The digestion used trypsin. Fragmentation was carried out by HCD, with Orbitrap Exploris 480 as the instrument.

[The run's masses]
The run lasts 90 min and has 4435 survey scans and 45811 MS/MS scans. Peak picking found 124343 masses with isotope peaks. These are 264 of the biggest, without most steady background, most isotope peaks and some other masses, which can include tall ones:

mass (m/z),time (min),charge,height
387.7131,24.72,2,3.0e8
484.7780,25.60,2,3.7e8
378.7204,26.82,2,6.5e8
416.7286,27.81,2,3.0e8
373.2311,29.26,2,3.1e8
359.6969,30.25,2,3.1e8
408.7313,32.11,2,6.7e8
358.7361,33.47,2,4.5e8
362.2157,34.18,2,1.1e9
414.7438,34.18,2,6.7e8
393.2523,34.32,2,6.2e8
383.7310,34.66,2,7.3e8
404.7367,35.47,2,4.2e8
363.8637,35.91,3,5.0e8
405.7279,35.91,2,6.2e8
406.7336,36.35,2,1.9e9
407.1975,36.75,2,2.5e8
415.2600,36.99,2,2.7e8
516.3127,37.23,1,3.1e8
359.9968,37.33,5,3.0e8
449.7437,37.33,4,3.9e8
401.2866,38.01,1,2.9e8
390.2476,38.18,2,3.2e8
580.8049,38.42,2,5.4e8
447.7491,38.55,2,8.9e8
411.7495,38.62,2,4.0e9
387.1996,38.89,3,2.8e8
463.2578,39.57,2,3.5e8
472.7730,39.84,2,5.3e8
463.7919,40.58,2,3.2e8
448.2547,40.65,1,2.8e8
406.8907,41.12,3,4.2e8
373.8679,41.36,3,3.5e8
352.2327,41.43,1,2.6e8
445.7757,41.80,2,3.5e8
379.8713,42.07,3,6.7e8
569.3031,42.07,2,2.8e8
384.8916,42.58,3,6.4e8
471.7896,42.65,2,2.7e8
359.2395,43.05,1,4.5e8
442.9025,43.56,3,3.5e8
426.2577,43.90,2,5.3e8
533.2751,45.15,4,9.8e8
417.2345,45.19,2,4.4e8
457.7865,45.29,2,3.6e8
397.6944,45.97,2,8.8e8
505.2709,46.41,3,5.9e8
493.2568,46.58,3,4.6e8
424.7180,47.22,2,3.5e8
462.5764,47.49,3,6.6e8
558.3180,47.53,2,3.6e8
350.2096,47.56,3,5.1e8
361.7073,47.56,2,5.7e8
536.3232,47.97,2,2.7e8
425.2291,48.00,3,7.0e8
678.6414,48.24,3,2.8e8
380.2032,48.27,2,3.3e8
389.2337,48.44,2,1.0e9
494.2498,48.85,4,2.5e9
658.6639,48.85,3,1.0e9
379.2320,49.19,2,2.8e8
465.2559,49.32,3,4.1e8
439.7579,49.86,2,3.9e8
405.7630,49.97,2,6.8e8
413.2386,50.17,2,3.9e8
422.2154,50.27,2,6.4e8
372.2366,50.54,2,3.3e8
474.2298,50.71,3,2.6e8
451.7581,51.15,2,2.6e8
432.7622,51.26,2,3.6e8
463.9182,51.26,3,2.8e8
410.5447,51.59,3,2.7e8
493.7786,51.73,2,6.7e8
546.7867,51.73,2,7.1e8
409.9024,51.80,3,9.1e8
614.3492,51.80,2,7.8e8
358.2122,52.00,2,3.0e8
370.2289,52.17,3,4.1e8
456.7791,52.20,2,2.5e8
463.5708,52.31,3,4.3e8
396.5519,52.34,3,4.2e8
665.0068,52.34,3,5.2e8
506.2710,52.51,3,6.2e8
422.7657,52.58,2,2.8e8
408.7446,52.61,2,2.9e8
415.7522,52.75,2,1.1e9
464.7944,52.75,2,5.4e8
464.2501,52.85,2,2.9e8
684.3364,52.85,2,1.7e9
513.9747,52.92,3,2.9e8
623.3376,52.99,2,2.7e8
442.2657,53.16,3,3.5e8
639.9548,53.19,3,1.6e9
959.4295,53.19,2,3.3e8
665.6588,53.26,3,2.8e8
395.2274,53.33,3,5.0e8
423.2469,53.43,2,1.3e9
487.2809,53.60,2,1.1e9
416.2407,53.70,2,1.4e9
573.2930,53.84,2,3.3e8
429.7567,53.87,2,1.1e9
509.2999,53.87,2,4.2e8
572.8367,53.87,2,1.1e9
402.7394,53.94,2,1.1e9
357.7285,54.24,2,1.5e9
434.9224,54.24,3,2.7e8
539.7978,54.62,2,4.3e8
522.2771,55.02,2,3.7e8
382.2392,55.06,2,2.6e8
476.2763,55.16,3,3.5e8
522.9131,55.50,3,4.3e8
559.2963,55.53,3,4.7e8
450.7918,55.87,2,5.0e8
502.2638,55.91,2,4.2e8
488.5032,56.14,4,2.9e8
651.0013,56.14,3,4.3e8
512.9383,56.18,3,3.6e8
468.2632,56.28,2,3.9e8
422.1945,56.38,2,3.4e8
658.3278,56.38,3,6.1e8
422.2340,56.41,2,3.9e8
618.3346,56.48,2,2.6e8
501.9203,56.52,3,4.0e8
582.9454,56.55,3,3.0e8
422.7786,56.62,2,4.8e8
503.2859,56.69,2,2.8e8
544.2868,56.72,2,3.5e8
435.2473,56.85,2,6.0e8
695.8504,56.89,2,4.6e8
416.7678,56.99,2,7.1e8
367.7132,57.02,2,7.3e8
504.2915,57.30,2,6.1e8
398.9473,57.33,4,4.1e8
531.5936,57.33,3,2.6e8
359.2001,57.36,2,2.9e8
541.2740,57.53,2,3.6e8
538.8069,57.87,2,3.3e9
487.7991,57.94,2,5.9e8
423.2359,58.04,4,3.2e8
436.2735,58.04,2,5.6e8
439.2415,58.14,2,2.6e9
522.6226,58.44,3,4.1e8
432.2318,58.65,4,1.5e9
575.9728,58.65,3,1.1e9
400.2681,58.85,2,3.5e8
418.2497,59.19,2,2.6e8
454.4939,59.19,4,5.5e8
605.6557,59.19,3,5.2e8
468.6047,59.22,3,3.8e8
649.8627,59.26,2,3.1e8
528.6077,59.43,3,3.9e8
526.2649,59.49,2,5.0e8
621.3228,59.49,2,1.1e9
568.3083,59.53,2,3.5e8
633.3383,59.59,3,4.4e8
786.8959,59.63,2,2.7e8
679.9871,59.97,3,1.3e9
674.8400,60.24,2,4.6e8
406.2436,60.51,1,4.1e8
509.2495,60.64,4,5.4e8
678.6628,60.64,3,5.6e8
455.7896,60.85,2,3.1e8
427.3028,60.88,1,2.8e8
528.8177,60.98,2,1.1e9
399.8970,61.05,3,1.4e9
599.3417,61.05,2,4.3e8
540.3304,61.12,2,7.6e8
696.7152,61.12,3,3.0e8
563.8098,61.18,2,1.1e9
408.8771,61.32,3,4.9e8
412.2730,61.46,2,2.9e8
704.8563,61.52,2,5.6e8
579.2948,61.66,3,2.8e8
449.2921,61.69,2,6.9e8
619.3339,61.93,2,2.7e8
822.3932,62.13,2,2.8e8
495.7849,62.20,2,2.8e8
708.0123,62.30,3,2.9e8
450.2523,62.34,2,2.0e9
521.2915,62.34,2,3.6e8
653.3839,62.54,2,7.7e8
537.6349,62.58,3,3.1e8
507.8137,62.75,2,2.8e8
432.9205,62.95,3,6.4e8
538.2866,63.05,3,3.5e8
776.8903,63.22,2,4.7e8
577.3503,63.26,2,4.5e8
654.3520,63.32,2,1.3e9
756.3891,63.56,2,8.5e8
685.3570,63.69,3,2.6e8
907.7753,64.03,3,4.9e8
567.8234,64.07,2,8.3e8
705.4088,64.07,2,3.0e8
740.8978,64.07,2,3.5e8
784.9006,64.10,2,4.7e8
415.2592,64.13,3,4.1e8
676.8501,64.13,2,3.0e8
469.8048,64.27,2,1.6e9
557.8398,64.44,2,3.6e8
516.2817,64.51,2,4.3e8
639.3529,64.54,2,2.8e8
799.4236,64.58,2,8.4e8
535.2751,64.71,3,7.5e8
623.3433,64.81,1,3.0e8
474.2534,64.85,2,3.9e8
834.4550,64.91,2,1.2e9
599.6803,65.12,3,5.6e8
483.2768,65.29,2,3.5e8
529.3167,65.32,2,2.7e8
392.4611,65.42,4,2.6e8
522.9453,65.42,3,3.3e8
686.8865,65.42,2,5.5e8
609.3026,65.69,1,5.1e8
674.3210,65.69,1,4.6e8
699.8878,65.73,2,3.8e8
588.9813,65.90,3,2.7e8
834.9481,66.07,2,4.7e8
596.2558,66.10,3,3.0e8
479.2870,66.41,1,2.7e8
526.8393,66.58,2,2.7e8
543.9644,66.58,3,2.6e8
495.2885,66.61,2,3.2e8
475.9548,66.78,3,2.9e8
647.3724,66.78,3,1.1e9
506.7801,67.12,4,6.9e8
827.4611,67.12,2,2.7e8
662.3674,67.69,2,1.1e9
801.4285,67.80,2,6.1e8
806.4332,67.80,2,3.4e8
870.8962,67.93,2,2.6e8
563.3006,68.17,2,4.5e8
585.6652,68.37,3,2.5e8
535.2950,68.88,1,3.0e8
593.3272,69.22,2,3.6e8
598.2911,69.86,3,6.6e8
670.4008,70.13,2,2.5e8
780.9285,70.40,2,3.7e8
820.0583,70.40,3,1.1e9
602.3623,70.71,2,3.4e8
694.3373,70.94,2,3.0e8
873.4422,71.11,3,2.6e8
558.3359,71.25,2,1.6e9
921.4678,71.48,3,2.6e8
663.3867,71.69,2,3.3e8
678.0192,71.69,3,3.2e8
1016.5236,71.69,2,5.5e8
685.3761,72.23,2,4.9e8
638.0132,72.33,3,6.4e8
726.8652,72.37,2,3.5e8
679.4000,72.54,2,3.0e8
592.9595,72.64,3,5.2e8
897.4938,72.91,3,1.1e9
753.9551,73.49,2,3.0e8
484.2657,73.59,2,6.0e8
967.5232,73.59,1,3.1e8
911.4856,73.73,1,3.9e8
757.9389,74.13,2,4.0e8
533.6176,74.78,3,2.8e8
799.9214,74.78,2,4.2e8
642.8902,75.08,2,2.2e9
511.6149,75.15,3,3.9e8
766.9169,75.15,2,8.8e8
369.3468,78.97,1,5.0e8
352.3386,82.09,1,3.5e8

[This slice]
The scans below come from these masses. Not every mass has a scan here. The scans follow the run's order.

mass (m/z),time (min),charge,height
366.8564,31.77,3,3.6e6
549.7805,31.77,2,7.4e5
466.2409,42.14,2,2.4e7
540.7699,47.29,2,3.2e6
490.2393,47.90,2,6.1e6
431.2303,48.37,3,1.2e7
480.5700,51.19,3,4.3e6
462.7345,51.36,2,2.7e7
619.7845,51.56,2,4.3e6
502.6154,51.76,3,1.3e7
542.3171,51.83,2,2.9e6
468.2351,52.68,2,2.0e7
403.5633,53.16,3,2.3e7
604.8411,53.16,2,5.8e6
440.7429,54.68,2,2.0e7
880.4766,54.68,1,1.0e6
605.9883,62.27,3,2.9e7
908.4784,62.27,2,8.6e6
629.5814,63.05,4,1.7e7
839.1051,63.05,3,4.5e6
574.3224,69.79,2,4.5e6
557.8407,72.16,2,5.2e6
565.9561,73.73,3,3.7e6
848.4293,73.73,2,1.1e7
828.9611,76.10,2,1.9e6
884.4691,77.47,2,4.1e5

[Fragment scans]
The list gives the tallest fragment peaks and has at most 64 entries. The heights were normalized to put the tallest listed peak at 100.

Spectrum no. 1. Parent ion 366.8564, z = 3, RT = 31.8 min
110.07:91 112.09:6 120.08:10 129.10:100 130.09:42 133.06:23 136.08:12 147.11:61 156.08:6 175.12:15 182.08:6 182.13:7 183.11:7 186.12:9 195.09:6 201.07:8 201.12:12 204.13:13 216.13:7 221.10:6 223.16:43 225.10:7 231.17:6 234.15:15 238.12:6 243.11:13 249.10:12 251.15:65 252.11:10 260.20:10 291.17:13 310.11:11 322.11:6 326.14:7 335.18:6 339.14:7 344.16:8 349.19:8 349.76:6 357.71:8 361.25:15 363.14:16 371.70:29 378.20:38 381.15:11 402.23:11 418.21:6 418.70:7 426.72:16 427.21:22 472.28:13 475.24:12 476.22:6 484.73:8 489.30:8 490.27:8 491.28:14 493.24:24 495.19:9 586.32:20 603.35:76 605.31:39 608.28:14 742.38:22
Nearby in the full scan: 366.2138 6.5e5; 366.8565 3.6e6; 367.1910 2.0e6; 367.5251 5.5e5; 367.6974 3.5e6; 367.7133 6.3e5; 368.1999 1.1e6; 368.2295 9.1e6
Matched peaks:
129.10 y1-H2O
110.07 imm(H)
147.11 y1
130.09 y1-NH3
378.20 y4
371.70 y7^2
493.24 y9^2
742.38 y7
427.21 y8-NH3^2
426.72 y8-H2O^2
234.15 y2
608.28 b5
491.28 y5
291.17 y3
201.12 a2
381.15 internal DQH
252.11 internal HN
495.19 internal DQHN
484.73 y9-NH3^2
216.13 y2-H2O
476.22 b4-H2O
Call: LDQHNISGSK
How sure: secure, 99%

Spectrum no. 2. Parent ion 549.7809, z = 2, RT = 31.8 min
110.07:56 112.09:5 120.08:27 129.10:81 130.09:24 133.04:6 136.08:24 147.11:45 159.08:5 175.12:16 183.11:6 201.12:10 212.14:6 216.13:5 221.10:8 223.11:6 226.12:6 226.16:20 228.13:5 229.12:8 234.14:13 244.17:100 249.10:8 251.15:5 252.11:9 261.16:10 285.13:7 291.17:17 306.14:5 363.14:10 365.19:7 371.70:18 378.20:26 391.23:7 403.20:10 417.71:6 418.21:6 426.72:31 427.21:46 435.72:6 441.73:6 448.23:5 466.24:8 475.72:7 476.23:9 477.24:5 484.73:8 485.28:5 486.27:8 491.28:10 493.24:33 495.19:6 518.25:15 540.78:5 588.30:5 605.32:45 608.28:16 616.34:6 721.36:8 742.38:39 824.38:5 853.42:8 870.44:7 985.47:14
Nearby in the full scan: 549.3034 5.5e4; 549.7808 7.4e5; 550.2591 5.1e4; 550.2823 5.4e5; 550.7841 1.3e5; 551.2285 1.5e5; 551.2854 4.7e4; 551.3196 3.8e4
The same neutral mass as scan 1, in a different charge state and at about the same time. Recurring here: that scan's y1, y2, y3, y4, y5, y7, y7^2 and y9^2.
Matched peaks:
129.10 y1-H2O
110.07 imm(H)
427.21 y8-NH3^2
147.11 y1
605.32 y6
742.38 y7
493.24 y9^2
426.72 y8-H2O^2
378.20 y4
130.09 y1-NH3
371.70 y7^2
291.17 y3
608.28 b5
985.47 y9
234.14 y2
491.28 y5
201.12 a2
476.23 b4-H2O
252.11 internal HN
721.36 b6
229.12 b2
853.42 y8-NH3
484.73 y9-NH3^2
870.44 y8
365.19 internal HNI
495.19 internal DQHN
435.72 y8^2
540.78 parent-H2O^2
216.13 y2-H2O
588.30 y6-NH3
228.13 internal NI
Call: LDQHNISGSK
How sure: secure, 99%

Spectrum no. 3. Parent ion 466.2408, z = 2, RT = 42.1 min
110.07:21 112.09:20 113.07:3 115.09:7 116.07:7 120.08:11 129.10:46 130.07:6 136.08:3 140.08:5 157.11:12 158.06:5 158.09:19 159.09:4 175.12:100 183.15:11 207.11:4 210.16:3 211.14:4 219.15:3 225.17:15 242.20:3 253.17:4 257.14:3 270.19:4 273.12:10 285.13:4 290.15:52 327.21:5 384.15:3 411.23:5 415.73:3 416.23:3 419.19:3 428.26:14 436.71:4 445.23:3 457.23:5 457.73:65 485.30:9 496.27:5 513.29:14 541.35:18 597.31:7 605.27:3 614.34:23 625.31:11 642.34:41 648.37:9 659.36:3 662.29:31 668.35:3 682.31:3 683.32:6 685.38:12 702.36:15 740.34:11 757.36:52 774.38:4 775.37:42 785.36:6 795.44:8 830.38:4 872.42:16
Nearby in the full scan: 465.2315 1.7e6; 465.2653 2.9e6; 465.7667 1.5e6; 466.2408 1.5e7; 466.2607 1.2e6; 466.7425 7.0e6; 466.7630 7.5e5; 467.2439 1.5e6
Matched peaks:
175.12 y1
457.73 parent-NH3^2
757.36 b6
290.15 y2
775.37 y6
642.34 b5
662.29 y5
614.34 a5
112.09 imm(R-NH3)
158.09 y1-NH3
513.29 b4
157.11 y1-H2O
740.34 b6-NH3
625.31 b5-NH3
273.12 y2-NH3
485.30 a4
457.23 parent-H2O^2
496.27 b4-NH3
327.21 b3
159.09 imm(W)
270.19 b2
253.17 b2-NH3
605.27 y4
419.19 y3
242.20 a2
Call: RLGWEDR
How sure: secure, 99%

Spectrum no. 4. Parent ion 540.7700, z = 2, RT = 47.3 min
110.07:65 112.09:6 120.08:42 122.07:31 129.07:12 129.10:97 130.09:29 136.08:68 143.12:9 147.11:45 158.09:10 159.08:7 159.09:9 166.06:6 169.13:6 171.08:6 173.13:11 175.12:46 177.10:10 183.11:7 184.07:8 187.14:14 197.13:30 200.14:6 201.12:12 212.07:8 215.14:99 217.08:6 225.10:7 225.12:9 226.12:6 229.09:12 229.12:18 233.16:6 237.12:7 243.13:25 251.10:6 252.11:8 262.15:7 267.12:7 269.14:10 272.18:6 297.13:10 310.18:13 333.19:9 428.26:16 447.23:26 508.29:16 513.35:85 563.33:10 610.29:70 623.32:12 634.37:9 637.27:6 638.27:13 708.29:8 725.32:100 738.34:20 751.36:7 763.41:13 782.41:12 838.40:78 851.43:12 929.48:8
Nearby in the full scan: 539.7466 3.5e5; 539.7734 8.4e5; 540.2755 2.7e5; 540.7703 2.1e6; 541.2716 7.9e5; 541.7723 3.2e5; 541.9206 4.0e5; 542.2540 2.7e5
Matched peaks:
725.32 y6
215.14 a2
838.40 y7
610.29 y5
136.08 imm(Y)
175.12 y1
447.23 y4
243.13 b2
229.12 internal ID
201.12 internal ID-CO
297.13 y5-NH3^2
158.09 y1-NH3
225.12 b2-H2O
333.19 y3
708.29 y6-NH3
262.15 y2
159.08 internal AS
112.09 imm(R-NH3)
Call: EIIDYNASR
How sure: secure, 99%

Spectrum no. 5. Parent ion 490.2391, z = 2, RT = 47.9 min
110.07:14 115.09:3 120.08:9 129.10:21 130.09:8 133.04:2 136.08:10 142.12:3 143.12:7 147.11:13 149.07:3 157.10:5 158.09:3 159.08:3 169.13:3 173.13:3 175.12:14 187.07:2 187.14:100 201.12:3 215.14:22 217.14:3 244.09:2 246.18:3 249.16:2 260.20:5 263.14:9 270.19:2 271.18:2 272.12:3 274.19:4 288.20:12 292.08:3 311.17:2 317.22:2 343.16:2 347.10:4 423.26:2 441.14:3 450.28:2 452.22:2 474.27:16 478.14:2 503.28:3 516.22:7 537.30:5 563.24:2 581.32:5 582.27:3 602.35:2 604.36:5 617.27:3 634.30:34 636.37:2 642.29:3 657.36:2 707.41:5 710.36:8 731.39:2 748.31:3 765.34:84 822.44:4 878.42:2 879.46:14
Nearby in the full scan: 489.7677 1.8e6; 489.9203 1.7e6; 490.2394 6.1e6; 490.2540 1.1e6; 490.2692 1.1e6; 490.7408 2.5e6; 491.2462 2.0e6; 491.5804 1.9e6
Matched peaks:
187.14 a2
765.34 y6
634.30 y5
215.14 b2
474.27 y4
175.12 y1
288.20 y2
347.10 internal C(cam)GE
617.27 y5-NH3
748.31 y6-NH3
292.08 internal MC(cam)
158.09 y1-NH3
159.08 internal GE-CO
478.14 internal MC(cam)GE
270.19 y2-H2O
187.07 internal GE
271.18 y2-NH3
133.04 imm(C(cam))
878.42 y7
Call: TIMC(cam)GELR
How sure: secure, 99%

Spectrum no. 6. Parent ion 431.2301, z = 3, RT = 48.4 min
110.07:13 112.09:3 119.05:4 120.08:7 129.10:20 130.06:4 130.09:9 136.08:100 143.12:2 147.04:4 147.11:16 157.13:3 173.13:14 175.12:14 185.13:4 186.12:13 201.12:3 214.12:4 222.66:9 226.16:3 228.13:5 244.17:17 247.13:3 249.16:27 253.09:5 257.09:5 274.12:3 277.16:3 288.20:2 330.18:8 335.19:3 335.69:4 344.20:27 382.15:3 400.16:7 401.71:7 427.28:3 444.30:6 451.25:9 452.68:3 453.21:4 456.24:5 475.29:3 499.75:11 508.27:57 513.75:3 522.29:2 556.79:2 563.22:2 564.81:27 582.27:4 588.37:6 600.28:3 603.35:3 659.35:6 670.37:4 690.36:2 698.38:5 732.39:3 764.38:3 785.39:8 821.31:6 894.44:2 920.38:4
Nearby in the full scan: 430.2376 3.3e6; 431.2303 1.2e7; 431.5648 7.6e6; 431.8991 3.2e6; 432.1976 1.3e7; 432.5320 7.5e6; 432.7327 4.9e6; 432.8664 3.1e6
Matched peaks:
136.08 imm(Y)
508.27 y8^2
564.81 y9^2
249.16 a2
344.20 y5^2
175.12 y1
186.12 internal NV-CO
499.75 y8-NH3^2
222.66 y3^2
451.25 y7^2
785.39 y6-NH3
401.71 y6^2
444.30 y3
228.13 internal LN
335.69 y5-NH3^2
214.12 internal NV
670.37 y5-NH3
277.16 b2
112.09 imm(R-NH3)
335.19 y5-H2O^2
427.28 y3-NH3
Call: YLNVDQDLRR
How sure: secure, 99%

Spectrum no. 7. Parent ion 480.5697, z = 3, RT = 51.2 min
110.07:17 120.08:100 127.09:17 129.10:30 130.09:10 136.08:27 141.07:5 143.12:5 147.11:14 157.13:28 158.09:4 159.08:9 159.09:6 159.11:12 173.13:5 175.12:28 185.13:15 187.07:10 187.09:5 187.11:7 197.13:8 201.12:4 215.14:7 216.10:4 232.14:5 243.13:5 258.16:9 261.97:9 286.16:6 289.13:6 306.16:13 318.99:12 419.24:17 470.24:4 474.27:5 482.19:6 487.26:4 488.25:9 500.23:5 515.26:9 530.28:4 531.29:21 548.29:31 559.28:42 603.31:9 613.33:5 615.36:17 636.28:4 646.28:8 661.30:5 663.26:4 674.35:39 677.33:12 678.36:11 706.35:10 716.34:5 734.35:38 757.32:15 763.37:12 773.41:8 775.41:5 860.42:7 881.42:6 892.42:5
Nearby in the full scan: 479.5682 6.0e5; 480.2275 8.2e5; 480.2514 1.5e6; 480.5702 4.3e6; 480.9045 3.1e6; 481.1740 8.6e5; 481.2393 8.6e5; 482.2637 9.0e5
Matched peaks:
120.08 imm(F)
559.28 b5
734.35 y6
548.29 y4
175.12 y1
531.29 a5
419.24 y3
306.16 y2
763.37 b7
677.33 y5
678.36 a6
706.35 b6
187.07 internal GE
488.25 b4
159.08 internal GE-CO
215.14 internal EI-CO
289.13 y2-NH3
881.42 y7
716.34 y6-H2O
892.42 b8
243.13 internal EI
530.28 y4-H2O
158.09 y1-NH3
470.24 b4-H2O
Call: TRETAFGEEIMR
How sure: secure, 99%

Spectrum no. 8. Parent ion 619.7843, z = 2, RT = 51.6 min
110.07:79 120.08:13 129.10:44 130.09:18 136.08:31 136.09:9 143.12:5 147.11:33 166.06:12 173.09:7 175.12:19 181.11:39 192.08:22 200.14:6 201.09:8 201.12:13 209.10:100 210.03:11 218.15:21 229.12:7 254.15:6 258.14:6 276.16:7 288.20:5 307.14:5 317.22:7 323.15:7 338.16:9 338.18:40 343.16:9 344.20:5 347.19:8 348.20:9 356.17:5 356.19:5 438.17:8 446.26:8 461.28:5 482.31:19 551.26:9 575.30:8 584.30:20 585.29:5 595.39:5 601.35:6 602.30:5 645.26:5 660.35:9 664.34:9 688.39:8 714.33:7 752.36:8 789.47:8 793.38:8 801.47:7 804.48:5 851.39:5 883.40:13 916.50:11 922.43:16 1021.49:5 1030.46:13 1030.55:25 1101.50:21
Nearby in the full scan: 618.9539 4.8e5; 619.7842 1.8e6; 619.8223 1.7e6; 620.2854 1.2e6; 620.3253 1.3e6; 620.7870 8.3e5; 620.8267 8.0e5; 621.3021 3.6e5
Matched peaks:
209.10 b2
110.07 imm(H)
338.18 y2
181.11 a2
136.08 imm(Y)
1101.50 y9
175.12 y1
120.08 imm(F)
1030.46 y8
201.12 internal ID-CO
883.40 y7
551.26 y9^2
338.16 b3-H2O
752.36 y6
229.12 internal ID
356.17 b3
Call: HAFMGEIDYR
How sure: secure, 99%

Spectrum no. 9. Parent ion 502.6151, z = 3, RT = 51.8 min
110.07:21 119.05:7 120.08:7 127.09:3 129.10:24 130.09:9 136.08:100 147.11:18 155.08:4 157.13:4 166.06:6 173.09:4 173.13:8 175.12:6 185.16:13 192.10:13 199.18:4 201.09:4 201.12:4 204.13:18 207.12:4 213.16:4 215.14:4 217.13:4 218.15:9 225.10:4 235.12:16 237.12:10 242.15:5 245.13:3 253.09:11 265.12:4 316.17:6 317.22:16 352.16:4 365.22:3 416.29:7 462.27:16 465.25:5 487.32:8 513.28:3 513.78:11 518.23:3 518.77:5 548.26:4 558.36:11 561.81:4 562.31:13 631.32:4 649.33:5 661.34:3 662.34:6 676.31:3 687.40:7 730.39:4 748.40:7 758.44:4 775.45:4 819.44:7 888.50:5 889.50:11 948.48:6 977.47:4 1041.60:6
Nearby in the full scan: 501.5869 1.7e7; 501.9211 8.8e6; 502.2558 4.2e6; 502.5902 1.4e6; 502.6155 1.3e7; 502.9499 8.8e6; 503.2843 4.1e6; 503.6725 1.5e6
Matched peaks: no assignments
Call: not identified

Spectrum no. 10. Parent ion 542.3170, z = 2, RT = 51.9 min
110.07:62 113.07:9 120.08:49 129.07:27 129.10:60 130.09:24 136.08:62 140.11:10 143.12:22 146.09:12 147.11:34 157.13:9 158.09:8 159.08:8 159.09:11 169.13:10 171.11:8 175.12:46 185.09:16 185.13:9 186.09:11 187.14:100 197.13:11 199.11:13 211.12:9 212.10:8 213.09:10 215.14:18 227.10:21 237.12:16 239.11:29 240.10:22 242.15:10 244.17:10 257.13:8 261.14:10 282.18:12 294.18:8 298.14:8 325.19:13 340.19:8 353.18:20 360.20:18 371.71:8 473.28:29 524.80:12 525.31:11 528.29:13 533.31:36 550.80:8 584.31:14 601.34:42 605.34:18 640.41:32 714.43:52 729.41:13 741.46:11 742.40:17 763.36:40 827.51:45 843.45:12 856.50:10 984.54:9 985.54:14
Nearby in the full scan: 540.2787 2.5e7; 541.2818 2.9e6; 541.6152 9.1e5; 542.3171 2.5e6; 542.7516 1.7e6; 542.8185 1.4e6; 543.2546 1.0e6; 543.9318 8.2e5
Matched peaks:
714.43 y6
175.12 y1
827.51 y7
601.34 y5
533.31 parent-H2O^2
473.28 y4
239.11 b2-H2O
240.10 b2-NH3
353.18 b3-NH3
360.20 y3
584.31 y5-NH3
158.09 y1-NH3
257.13 b2
Call: QQILQIANR
How sure: secure, 99%

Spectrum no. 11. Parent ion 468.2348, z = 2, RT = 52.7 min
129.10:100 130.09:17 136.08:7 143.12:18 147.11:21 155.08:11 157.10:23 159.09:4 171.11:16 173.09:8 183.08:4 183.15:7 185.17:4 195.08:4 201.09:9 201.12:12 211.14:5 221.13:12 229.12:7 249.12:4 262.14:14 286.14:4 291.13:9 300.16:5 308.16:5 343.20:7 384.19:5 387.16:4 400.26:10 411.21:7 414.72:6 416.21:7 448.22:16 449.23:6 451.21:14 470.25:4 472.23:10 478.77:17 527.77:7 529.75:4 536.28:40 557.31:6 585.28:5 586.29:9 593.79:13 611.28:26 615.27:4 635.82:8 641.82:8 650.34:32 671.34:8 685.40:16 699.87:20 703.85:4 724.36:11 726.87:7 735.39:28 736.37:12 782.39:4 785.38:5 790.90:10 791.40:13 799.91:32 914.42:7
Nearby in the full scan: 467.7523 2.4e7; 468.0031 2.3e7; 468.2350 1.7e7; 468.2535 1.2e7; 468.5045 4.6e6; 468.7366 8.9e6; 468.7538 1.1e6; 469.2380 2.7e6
Matched peaks:
129.10 y1-H2O
611.28 y4
147.11 y1
130.09 y1-NH3
448.22 y3
262.14 y2
724.36 y5
136.08 imm(Y)
411.21 y6^2
308.16 b3-NH3
159.09 imm(W)
195.08 b2-NH3
Call: NPLYWDK
How sure: secure, 99%

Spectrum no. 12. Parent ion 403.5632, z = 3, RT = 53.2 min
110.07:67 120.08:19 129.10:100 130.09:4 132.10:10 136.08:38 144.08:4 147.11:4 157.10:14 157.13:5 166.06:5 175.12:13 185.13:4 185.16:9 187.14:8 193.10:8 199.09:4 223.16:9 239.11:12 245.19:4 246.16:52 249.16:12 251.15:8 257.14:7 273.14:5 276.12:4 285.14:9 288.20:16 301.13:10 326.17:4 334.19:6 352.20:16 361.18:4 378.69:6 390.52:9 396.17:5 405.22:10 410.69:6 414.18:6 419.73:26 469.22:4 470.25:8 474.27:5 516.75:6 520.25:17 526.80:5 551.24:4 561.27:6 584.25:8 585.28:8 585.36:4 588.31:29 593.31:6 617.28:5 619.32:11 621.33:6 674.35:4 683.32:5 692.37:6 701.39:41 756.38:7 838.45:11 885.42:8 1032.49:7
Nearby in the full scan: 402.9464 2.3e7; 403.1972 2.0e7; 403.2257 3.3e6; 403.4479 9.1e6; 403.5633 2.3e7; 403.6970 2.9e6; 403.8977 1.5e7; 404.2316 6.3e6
Matched peaks:
129.10 a2
110.07 imm(H)
246.16 y2
701.39 y6
588.31 y5
419.73 y7^2
352.20 internal LTH
157.10 b2
175.12 y1
239.11 internal TH
838.45 y7
223.16 internal HI-CO
470.25 y8^2
251.15 internal HI
334.19 internal LTH-H2O
526.80 y9^2
474.27 y4
361.18 y3
Call: GVLTHINLDAR
How sure: secure, 99%

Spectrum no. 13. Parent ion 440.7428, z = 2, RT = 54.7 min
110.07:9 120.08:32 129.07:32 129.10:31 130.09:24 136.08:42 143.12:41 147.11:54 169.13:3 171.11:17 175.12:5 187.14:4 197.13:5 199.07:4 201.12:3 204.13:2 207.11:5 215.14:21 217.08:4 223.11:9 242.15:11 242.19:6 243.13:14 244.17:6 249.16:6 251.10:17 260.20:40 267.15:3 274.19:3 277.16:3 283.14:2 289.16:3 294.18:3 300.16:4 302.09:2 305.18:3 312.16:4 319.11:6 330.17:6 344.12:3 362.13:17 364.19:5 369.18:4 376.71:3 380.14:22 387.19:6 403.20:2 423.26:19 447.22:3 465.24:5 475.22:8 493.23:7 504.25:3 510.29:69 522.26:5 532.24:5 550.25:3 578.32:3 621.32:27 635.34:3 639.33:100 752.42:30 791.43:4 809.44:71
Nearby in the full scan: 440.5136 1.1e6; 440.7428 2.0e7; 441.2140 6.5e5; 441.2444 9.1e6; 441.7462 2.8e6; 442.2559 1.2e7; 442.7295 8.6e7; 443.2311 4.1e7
Matched peaks:
639.33 y5
809.44 y7
510.29 y4
147.11 y1
136.08 imm(Y)
143.12 internal GL-CO
260.20 y2
129.07 b2
129.10 y1-H2O
752.42 y6
621.32 y5-H2O
130.09 y1-NH3
380.14 internal ESY
215.14 internal LE-CO
423.26 y3
251.10 internal SY
362.13 internal ESY-H2O
171.11 internal GL
243.13 internal LE
242.15 b3
223.11 internal SY-CO
493.23 internal LESY
242.19 y2-H2O
330.17 internal LES
249.16 internal YL-CO
387.19 internal GLES
364.19 internal SYL
300.16 internal GLE
217.08 internal ES
312.16 internal LES-H2O
791.43 y7-H2O
199.07 internal ES-H2O
376.71 y6^2
277.16 internal YL
Call: AGLESYLK
How sure: secure, 99%

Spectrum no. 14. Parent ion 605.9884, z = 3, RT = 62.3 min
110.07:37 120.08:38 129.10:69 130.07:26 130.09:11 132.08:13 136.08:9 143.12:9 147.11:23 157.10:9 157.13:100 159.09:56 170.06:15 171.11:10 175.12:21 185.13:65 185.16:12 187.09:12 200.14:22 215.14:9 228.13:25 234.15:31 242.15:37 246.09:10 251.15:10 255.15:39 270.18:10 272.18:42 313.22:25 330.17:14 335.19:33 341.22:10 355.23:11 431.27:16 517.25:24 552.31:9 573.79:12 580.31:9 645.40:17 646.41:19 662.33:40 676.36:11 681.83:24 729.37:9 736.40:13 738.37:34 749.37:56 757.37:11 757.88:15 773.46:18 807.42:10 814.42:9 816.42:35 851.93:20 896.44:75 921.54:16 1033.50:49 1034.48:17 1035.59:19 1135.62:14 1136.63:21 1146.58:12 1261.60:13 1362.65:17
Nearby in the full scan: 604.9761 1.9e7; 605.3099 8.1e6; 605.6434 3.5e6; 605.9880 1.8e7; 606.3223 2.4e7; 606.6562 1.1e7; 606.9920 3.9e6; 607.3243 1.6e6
Matched peaks:
157.13 a2
896.44 y8
129.10 y1-H2O
185.13 b2
749.37 y7
1033.50 y9
662.33 y6
120.08 imm(F)
110.07 imm(H)
242.15 b3
816.42 y15^2
738.37 y13^2
335.19 y3
234.15 y2
228.13 internal AGV
313.22 a4
517.25 y9^2
681.83 y12^2
147.11 y1
851.93 y16^2
1362.65 y12
330.17 internal LTD
1261.60 y11
573.79 y10^2
1146.58 y10
130.09 y1-NH3
251.15 internal LH
341.22 b4
270.18 internal GVL
215.14 internal LT
729.37 y13-H2O^2
157.10 internal GV
Call: LAGVLTDLHFSPTETSK
How sure: secure, 99%

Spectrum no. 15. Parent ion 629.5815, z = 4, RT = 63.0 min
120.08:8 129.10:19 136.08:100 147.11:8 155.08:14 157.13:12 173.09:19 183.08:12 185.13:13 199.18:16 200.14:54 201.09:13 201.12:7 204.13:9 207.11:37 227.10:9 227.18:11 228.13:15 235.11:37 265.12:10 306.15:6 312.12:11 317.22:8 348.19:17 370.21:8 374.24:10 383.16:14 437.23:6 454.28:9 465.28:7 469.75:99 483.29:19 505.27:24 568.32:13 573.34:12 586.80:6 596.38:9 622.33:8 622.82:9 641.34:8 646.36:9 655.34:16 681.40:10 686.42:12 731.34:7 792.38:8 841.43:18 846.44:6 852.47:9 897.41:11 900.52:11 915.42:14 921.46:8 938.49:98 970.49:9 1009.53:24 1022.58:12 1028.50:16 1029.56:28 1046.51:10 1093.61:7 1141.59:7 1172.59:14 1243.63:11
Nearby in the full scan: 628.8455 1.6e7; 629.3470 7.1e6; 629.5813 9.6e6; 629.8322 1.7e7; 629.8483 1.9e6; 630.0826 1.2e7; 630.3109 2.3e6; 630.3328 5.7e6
Matched peaks:
136.08 imm(Y)
469.75 y8^2
938.49 y8
200.14 internal IN-CO
207.11 internal AY-CO
235.11 internal AY
505.27 y9^2
1009.53 y9
173.09 a2
129.10 y1-H2O
841.43 y7
348.19 internal IAY
1028.50 b10-H2O
199.18 internal II-CO
228.13 internal IN
155.08 internal GP
1172.59 y10
383.16 b4-H2O
915.42 b9-H2O
185.13 internal IA
568.32 y5
201.09 b2
183.08 b2-H2O
157.13 internal IA-CO
227.18 internal II
1243.63 y11
312.12 b3-H2O
681.40 y6
1046.51 b10
454.28 y4
921.46 y8-NH3
317.22 y3
370.21 internal KGPS
147.11 y1
731.34 b7-H2O
201.12 internal SI
1141.59 b11-H2O
586.80 y10^2
306.15 internal AYA
Call: EAEAYKGPSIIIAYAPC(cam)INHGLK
How sure: secure, 99%

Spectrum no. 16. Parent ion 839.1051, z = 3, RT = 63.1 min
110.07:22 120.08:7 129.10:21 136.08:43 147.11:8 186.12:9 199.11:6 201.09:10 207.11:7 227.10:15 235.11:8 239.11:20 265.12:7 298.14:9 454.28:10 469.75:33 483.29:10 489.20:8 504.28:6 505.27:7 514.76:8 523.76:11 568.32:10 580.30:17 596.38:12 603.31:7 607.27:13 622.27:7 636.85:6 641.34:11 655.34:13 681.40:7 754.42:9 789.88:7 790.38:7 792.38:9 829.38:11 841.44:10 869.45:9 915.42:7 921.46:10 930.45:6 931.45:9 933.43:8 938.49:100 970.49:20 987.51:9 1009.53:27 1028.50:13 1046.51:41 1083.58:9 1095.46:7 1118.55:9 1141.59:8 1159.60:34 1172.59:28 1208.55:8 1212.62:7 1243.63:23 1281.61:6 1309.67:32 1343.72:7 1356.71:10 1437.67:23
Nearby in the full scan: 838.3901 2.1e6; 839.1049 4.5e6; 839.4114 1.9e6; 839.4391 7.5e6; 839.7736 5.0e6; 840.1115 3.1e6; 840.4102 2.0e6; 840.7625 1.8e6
The same neutral mass as scan 15, in a different charge state and at about the same time. The peaks in common include that scan's y6, y7, y8, y8^2, y9, y9^2, y10 and y11.
Matched peaks:
938.49 y8
136.08 imm(Y)
1046.51 b10
1159.60 b11
469.75 y8^2
1172.59 y10
1009.53 y9
1243.63 y11
110.07 imm(H)
129.10 y1-H2O
580.30 b11^2
1028.50 b10-H2O
523.76 b10^2
201.09 b2
921.46 y8-NH3
454.28 y4
568.32 y5
841.44 y7
1356.71 y12
186.12 internal KG
933.43 b9
1141.59 b11-H2O
514.76 b10-H2O^2
235.11 internal AY
147.11 y1
505.27 y9^2
207.11 internal AY-CO
681.40 y6
1343.72 b13
622.27 internal PC(cam)INH
915.42 b9-H2O
636.85 b12^2
Call: EAEAYKGPSIIIAYAPC(cam)INHGLK
How sure: secure, 99%
Apparently also in the isolation window: VPEAYMGDVIGDINGK (2+, m/z 839.41): y6 603.31, y10 987.51, y11 1118.55, y12 1281.61

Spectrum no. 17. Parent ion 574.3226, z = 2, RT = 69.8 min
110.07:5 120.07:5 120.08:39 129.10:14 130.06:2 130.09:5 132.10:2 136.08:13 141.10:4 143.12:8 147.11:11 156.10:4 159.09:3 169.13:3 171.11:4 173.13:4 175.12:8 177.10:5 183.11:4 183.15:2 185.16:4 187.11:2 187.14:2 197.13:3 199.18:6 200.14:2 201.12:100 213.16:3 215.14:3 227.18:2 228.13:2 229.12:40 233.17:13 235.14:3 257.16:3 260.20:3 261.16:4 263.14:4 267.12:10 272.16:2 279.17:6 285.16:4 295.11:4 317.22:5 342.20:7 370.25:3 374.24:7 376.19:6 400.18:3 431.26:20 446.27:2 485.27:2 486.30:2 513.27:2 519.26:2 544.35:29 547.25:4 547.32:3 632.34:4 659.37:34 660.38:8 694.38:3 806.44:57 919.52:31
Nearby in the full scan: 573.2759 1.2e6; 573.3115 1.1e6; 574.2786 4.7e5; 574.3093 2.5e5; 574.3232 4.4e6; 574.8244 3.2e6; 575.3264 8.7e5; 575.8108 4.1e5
Matched peaks:
201.12 a2
806.44 y8
229.12 b2
120.08 imm(F)
659.37 y7
919.52 y9
544.35 y6
431.26 y5
129.10 y1-H2O
233.17 internal IF-CO
147.11 y1
143.12 internal IG-CO
374.24 y4
342.20 b3
199.18 internal II-CO
376.19 internal IFD
317.22 y3
130.09 y1-NH3
261.16 internal IF
171.11 internal IG
285.16 internal IGGG
260.20 y2
227.18 internal II
228.13 internal IGG
Call: DIIFDIGGGIK
How sure: secure, 99%

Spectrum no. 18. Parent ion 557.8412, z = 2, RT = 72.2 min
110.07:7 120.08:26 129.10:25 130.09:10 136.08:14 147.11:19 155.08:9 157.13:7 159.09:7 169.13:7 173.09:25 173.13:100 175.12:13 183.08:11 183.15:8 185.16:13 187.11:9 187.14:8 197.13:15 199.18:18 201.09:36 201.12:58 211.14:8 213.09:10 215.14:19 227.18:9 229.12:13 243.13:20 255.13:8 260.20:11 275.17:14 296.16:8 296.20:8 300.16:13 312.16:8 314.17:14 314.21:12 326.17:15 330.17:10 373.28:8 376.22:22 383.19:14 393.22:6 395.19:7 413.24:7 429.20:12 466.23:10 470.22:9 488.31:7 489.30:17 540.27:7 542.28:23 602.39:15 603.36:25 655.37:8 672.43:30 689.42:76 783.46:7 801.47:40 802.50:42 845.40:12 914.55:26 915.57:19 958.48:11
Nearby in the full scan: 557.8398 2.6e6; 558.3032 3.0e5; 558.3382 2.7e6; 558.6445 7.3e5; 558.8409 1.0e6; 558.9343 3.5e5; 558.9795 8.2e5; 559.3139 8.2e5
Matched peaks:
173.13 a2
201.12 b2
801.47 y7
672.43 y6
914.55 y8
129.10 y1-H2O
147.11 y1
300.16 internal LAD
314.21 b3
429.20 internal ELAD
260.20 y2
130.09 y1-NH3
373.28 y3
296.20 b3-H2O
488.31 y4
783.46 y7-H2O
413.24 internal LADI
Call: SLIELADIIK
How sure: secure, 99%
Apparently also in the isolation window: EALLSLLTGAK (2+, m/z 558.34): b2 201.09, y3 275.17, b3 314.17, y4 376.22, y5 489.30, y6 602.39, y7 689.42, y8 802.50

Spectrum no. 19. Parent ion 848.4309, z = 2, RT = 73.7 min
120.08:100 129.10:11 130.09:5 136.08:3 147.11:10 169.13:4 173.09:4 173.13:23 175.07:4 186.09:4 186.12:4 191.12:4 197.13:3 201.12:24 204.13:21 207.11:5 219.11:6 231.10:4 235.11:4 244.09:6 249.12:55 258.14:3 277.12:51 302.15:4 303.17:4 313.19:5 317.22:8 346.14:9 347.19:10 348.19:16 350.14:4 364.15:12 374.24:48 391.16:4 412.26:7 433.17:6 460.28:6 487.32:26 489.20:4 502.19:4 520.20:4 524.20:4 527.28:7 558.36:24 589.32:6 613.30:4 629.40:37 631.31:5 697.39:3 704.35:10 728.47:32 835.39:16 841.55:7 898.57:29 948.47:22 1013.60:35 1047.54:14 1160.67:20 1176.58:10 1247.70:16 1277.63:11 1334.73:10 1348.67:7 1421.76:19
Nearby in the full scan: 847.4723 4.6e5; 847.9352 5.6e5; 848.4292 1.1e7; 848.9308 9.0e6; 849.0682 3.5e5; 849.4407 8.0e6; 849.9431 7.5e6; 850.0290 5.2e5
Matched peaks:
120.08 imm(F)
201.12 b2
173.13 a2
948.47 y8
348.19 b3
835.39 y7
1047.54 y9
1277.63 y11
129.10 y1-H2O
1176.58 y10
347.19 y3
704.35 y6
147.11 y1
1348.67 y12
460.28 y4
589.32 y5
631.31 b6-H2O
130.09 y1-NH3
489.20 internal LMDE
258.14 y2-H2O
Call: SLFATEVLMDELAEK
How sure: secure, 99%

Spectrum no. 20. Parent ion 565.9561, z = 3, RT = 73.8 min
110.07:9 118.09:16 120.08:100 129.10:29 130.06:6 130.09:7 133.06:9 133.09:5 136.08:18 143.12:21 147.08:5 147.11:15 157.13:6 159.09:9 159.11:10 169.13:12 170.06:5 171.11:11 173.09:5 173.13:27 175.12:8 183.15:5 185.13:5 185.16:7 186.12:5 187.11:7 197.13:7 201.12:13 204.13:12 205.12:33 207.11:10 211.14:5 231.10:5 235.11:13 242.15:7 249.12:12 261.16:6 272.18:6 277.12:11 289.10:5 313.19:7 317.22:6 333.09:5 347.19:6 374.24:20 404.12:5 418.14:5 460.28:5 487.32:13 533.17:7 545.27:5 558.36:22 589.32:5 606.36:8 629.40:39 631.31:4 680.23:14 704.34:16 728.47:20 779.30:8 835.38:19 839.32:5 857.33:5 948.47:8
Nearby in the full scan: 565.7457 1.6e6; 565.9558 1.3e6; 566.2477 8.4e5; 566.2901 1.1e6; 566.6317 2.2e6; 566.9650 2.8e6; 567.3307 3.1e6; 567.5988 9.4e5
The same neutral mass as scan 19, at another charge and at about the same time. Recurring here: scan 19's b2, y1, y3, y4, y5, y6, y7 and y8.
Matched peaks:
120.08 imm(F)
129.10 y1-H2O
173.13 a2
835.38 y7
704.34 y6
147.11 y1
201.12 b2
948.47 y8
130.09 y1-NH3
347.19 y3
460.28 y4
589.32 y5
631.31 b6-H2O
Call: SLFATEVLMDELAEK
How sure: secure, 99%

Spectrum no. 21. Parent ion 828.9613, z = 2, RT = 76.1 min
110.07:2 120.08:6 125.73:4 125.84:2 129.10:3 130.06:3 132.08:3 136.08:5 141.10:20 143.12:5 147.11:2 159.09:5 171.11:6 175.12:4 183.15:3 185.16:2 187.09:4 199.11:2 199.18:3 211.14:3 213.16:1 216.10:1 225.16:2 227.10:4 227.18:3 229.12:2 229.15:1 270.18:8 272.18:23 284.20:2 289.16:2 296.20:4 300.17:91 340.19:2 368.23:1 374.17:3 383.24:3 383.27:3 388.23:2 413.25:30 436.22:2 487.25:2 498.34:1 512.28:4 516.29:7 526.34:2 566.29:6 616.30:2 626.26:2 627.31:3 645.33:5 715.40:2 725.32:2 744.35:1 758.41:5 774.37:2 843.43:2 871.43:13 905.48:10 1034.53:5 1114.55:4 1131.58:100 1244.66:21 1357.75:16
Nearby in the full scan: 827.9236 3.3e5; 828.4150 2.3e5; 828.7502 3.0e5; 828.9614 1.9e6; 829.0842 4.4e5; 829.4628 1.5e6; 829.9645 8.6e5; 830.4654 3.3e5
Matched peaks:
1131.58 y9
300.17 b2
413.25 b3
272.18 a2
1244.66 y10
1357.75 y11
905.48 y7
516.29 y4
120.08 imm(F)
566.29 y9^2
1034.53 y8
159.09 imm(W)
645.33 y5
758.41 y6
227.10 internal PE
1114.55 y9-NH3
175.12 y1
227.18 internal IL
183.15 internal LP-CO
374.17 internal PEF
199.18 internal IL-CO
211.14 internal LP
199.11 internal PE-CO
487.25 internal LPEF
289.16 y2
526.34 b4
616.30 internal PEFIE
340.19 internal LPE
388.23 y3
744.35 internal PEFIEQ
498.34 a4
Call: IWILPEFIEQVNR
How sure: secure, 99%

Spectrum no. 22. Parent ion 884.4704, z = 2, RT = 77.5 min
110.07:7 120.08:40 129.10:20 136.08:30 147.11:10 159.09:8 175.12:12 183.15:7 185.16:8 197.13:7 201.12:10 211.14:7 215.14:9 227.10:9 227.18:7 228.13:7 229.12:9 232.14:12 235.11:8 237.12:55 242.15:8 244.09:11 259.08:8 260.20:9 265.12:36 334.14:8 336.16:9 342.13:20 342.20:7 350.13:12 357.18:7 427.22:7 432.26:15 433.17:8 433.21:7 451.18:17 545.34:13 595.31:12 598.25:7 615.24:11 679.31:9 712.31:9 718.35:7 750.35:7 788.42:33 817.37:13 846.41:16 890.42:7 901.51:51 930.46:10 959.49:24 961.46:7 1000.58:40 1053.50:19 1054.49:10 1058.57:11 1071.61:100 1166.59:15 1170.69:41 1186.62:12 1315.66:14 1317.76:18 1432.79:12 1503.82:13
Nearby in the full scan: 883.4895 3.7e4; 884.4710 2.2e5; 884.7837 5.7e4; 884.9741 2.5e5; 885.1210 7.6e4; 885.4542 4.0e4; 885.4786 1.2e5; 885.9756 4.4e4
Matched peaks:
1071.61 y10
237.12 a2
901.51 y8
1170.69 y11
1000.58 y9
120.08 imm(F)
265.12 b2
788.42 y7
136.08 imm(Y)
1317.76 y12
451.18 b4
432.26 y4
1503.82 y14
545.34 y5
175.12 y1
1432.79 y13
232.14 y2
350.13 internal YAD
244.09 internal NE
201.12 internal LS
336.16 b3
679.31 b6-H2O
433.17 b4-H2O
334.14 internal ADF
235.11 internal YA
228.13 internal LN
433.21 internal ADFV
598.25 b5
357.18 internal LNE
750.35 b7-H2O
Call: TYADFVAVLNELSIGR
How sure: secure, 99%
Apparently also in the isolation window: EM(ox)LQDIAILTGGEVISEELGYDLK (3+, m/z 884.79): y1 147.11, y2 260.20, y5 595.31, b7 817.37, b8 930.46, y9 1053.50, y10 1166.59

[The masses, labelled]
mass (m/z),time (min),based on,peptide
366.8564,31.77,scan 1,LDQHNISGSK
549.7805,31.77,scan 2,LDQHNISGSK
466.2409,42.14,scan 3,RLGWEDR
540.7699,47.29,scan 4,EIIDYNASR
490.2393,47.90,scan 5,TIMC(cam)GELR
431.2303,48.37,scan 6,YLNVDQDLRR
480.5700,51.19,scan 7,TRETAFGEEIMR
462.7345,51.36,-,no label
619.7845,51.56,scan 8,HAFMGEIDYR
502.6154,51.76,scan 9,no label
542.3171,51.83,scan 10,QQILQIANR
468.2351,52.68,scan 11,NPLYWDK
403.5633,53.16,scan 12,GVLTHINLDAR
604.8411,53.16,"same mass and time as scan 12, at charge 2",GVLTHINLDAR
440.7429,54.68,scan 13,AGLESYLK
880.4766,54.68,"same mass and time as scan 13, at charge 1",AGLESYLK
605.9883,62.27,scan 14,LAGVLTDLHFSPTETSK
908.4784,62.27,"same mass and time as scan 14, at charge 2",LAGVLTDLHFSPTETSK
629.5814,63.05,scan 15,EAEAYKGPSIIIAYAPC(cam)INHGLK
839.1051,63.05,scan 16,EAEAYKGPSIIIAYAPC(cam)INHGLK
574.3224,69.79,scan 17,DIIFDIGGGIK
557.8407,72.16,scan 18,SLIELADIIK
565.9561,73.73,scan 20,SLFATEVLMDELAEK
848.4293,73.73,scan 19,SLFATEVLMDELAEK
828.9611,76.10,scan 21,IWILPEFIEQVNR
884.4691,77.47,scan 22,TYADFVAVLNELSIGR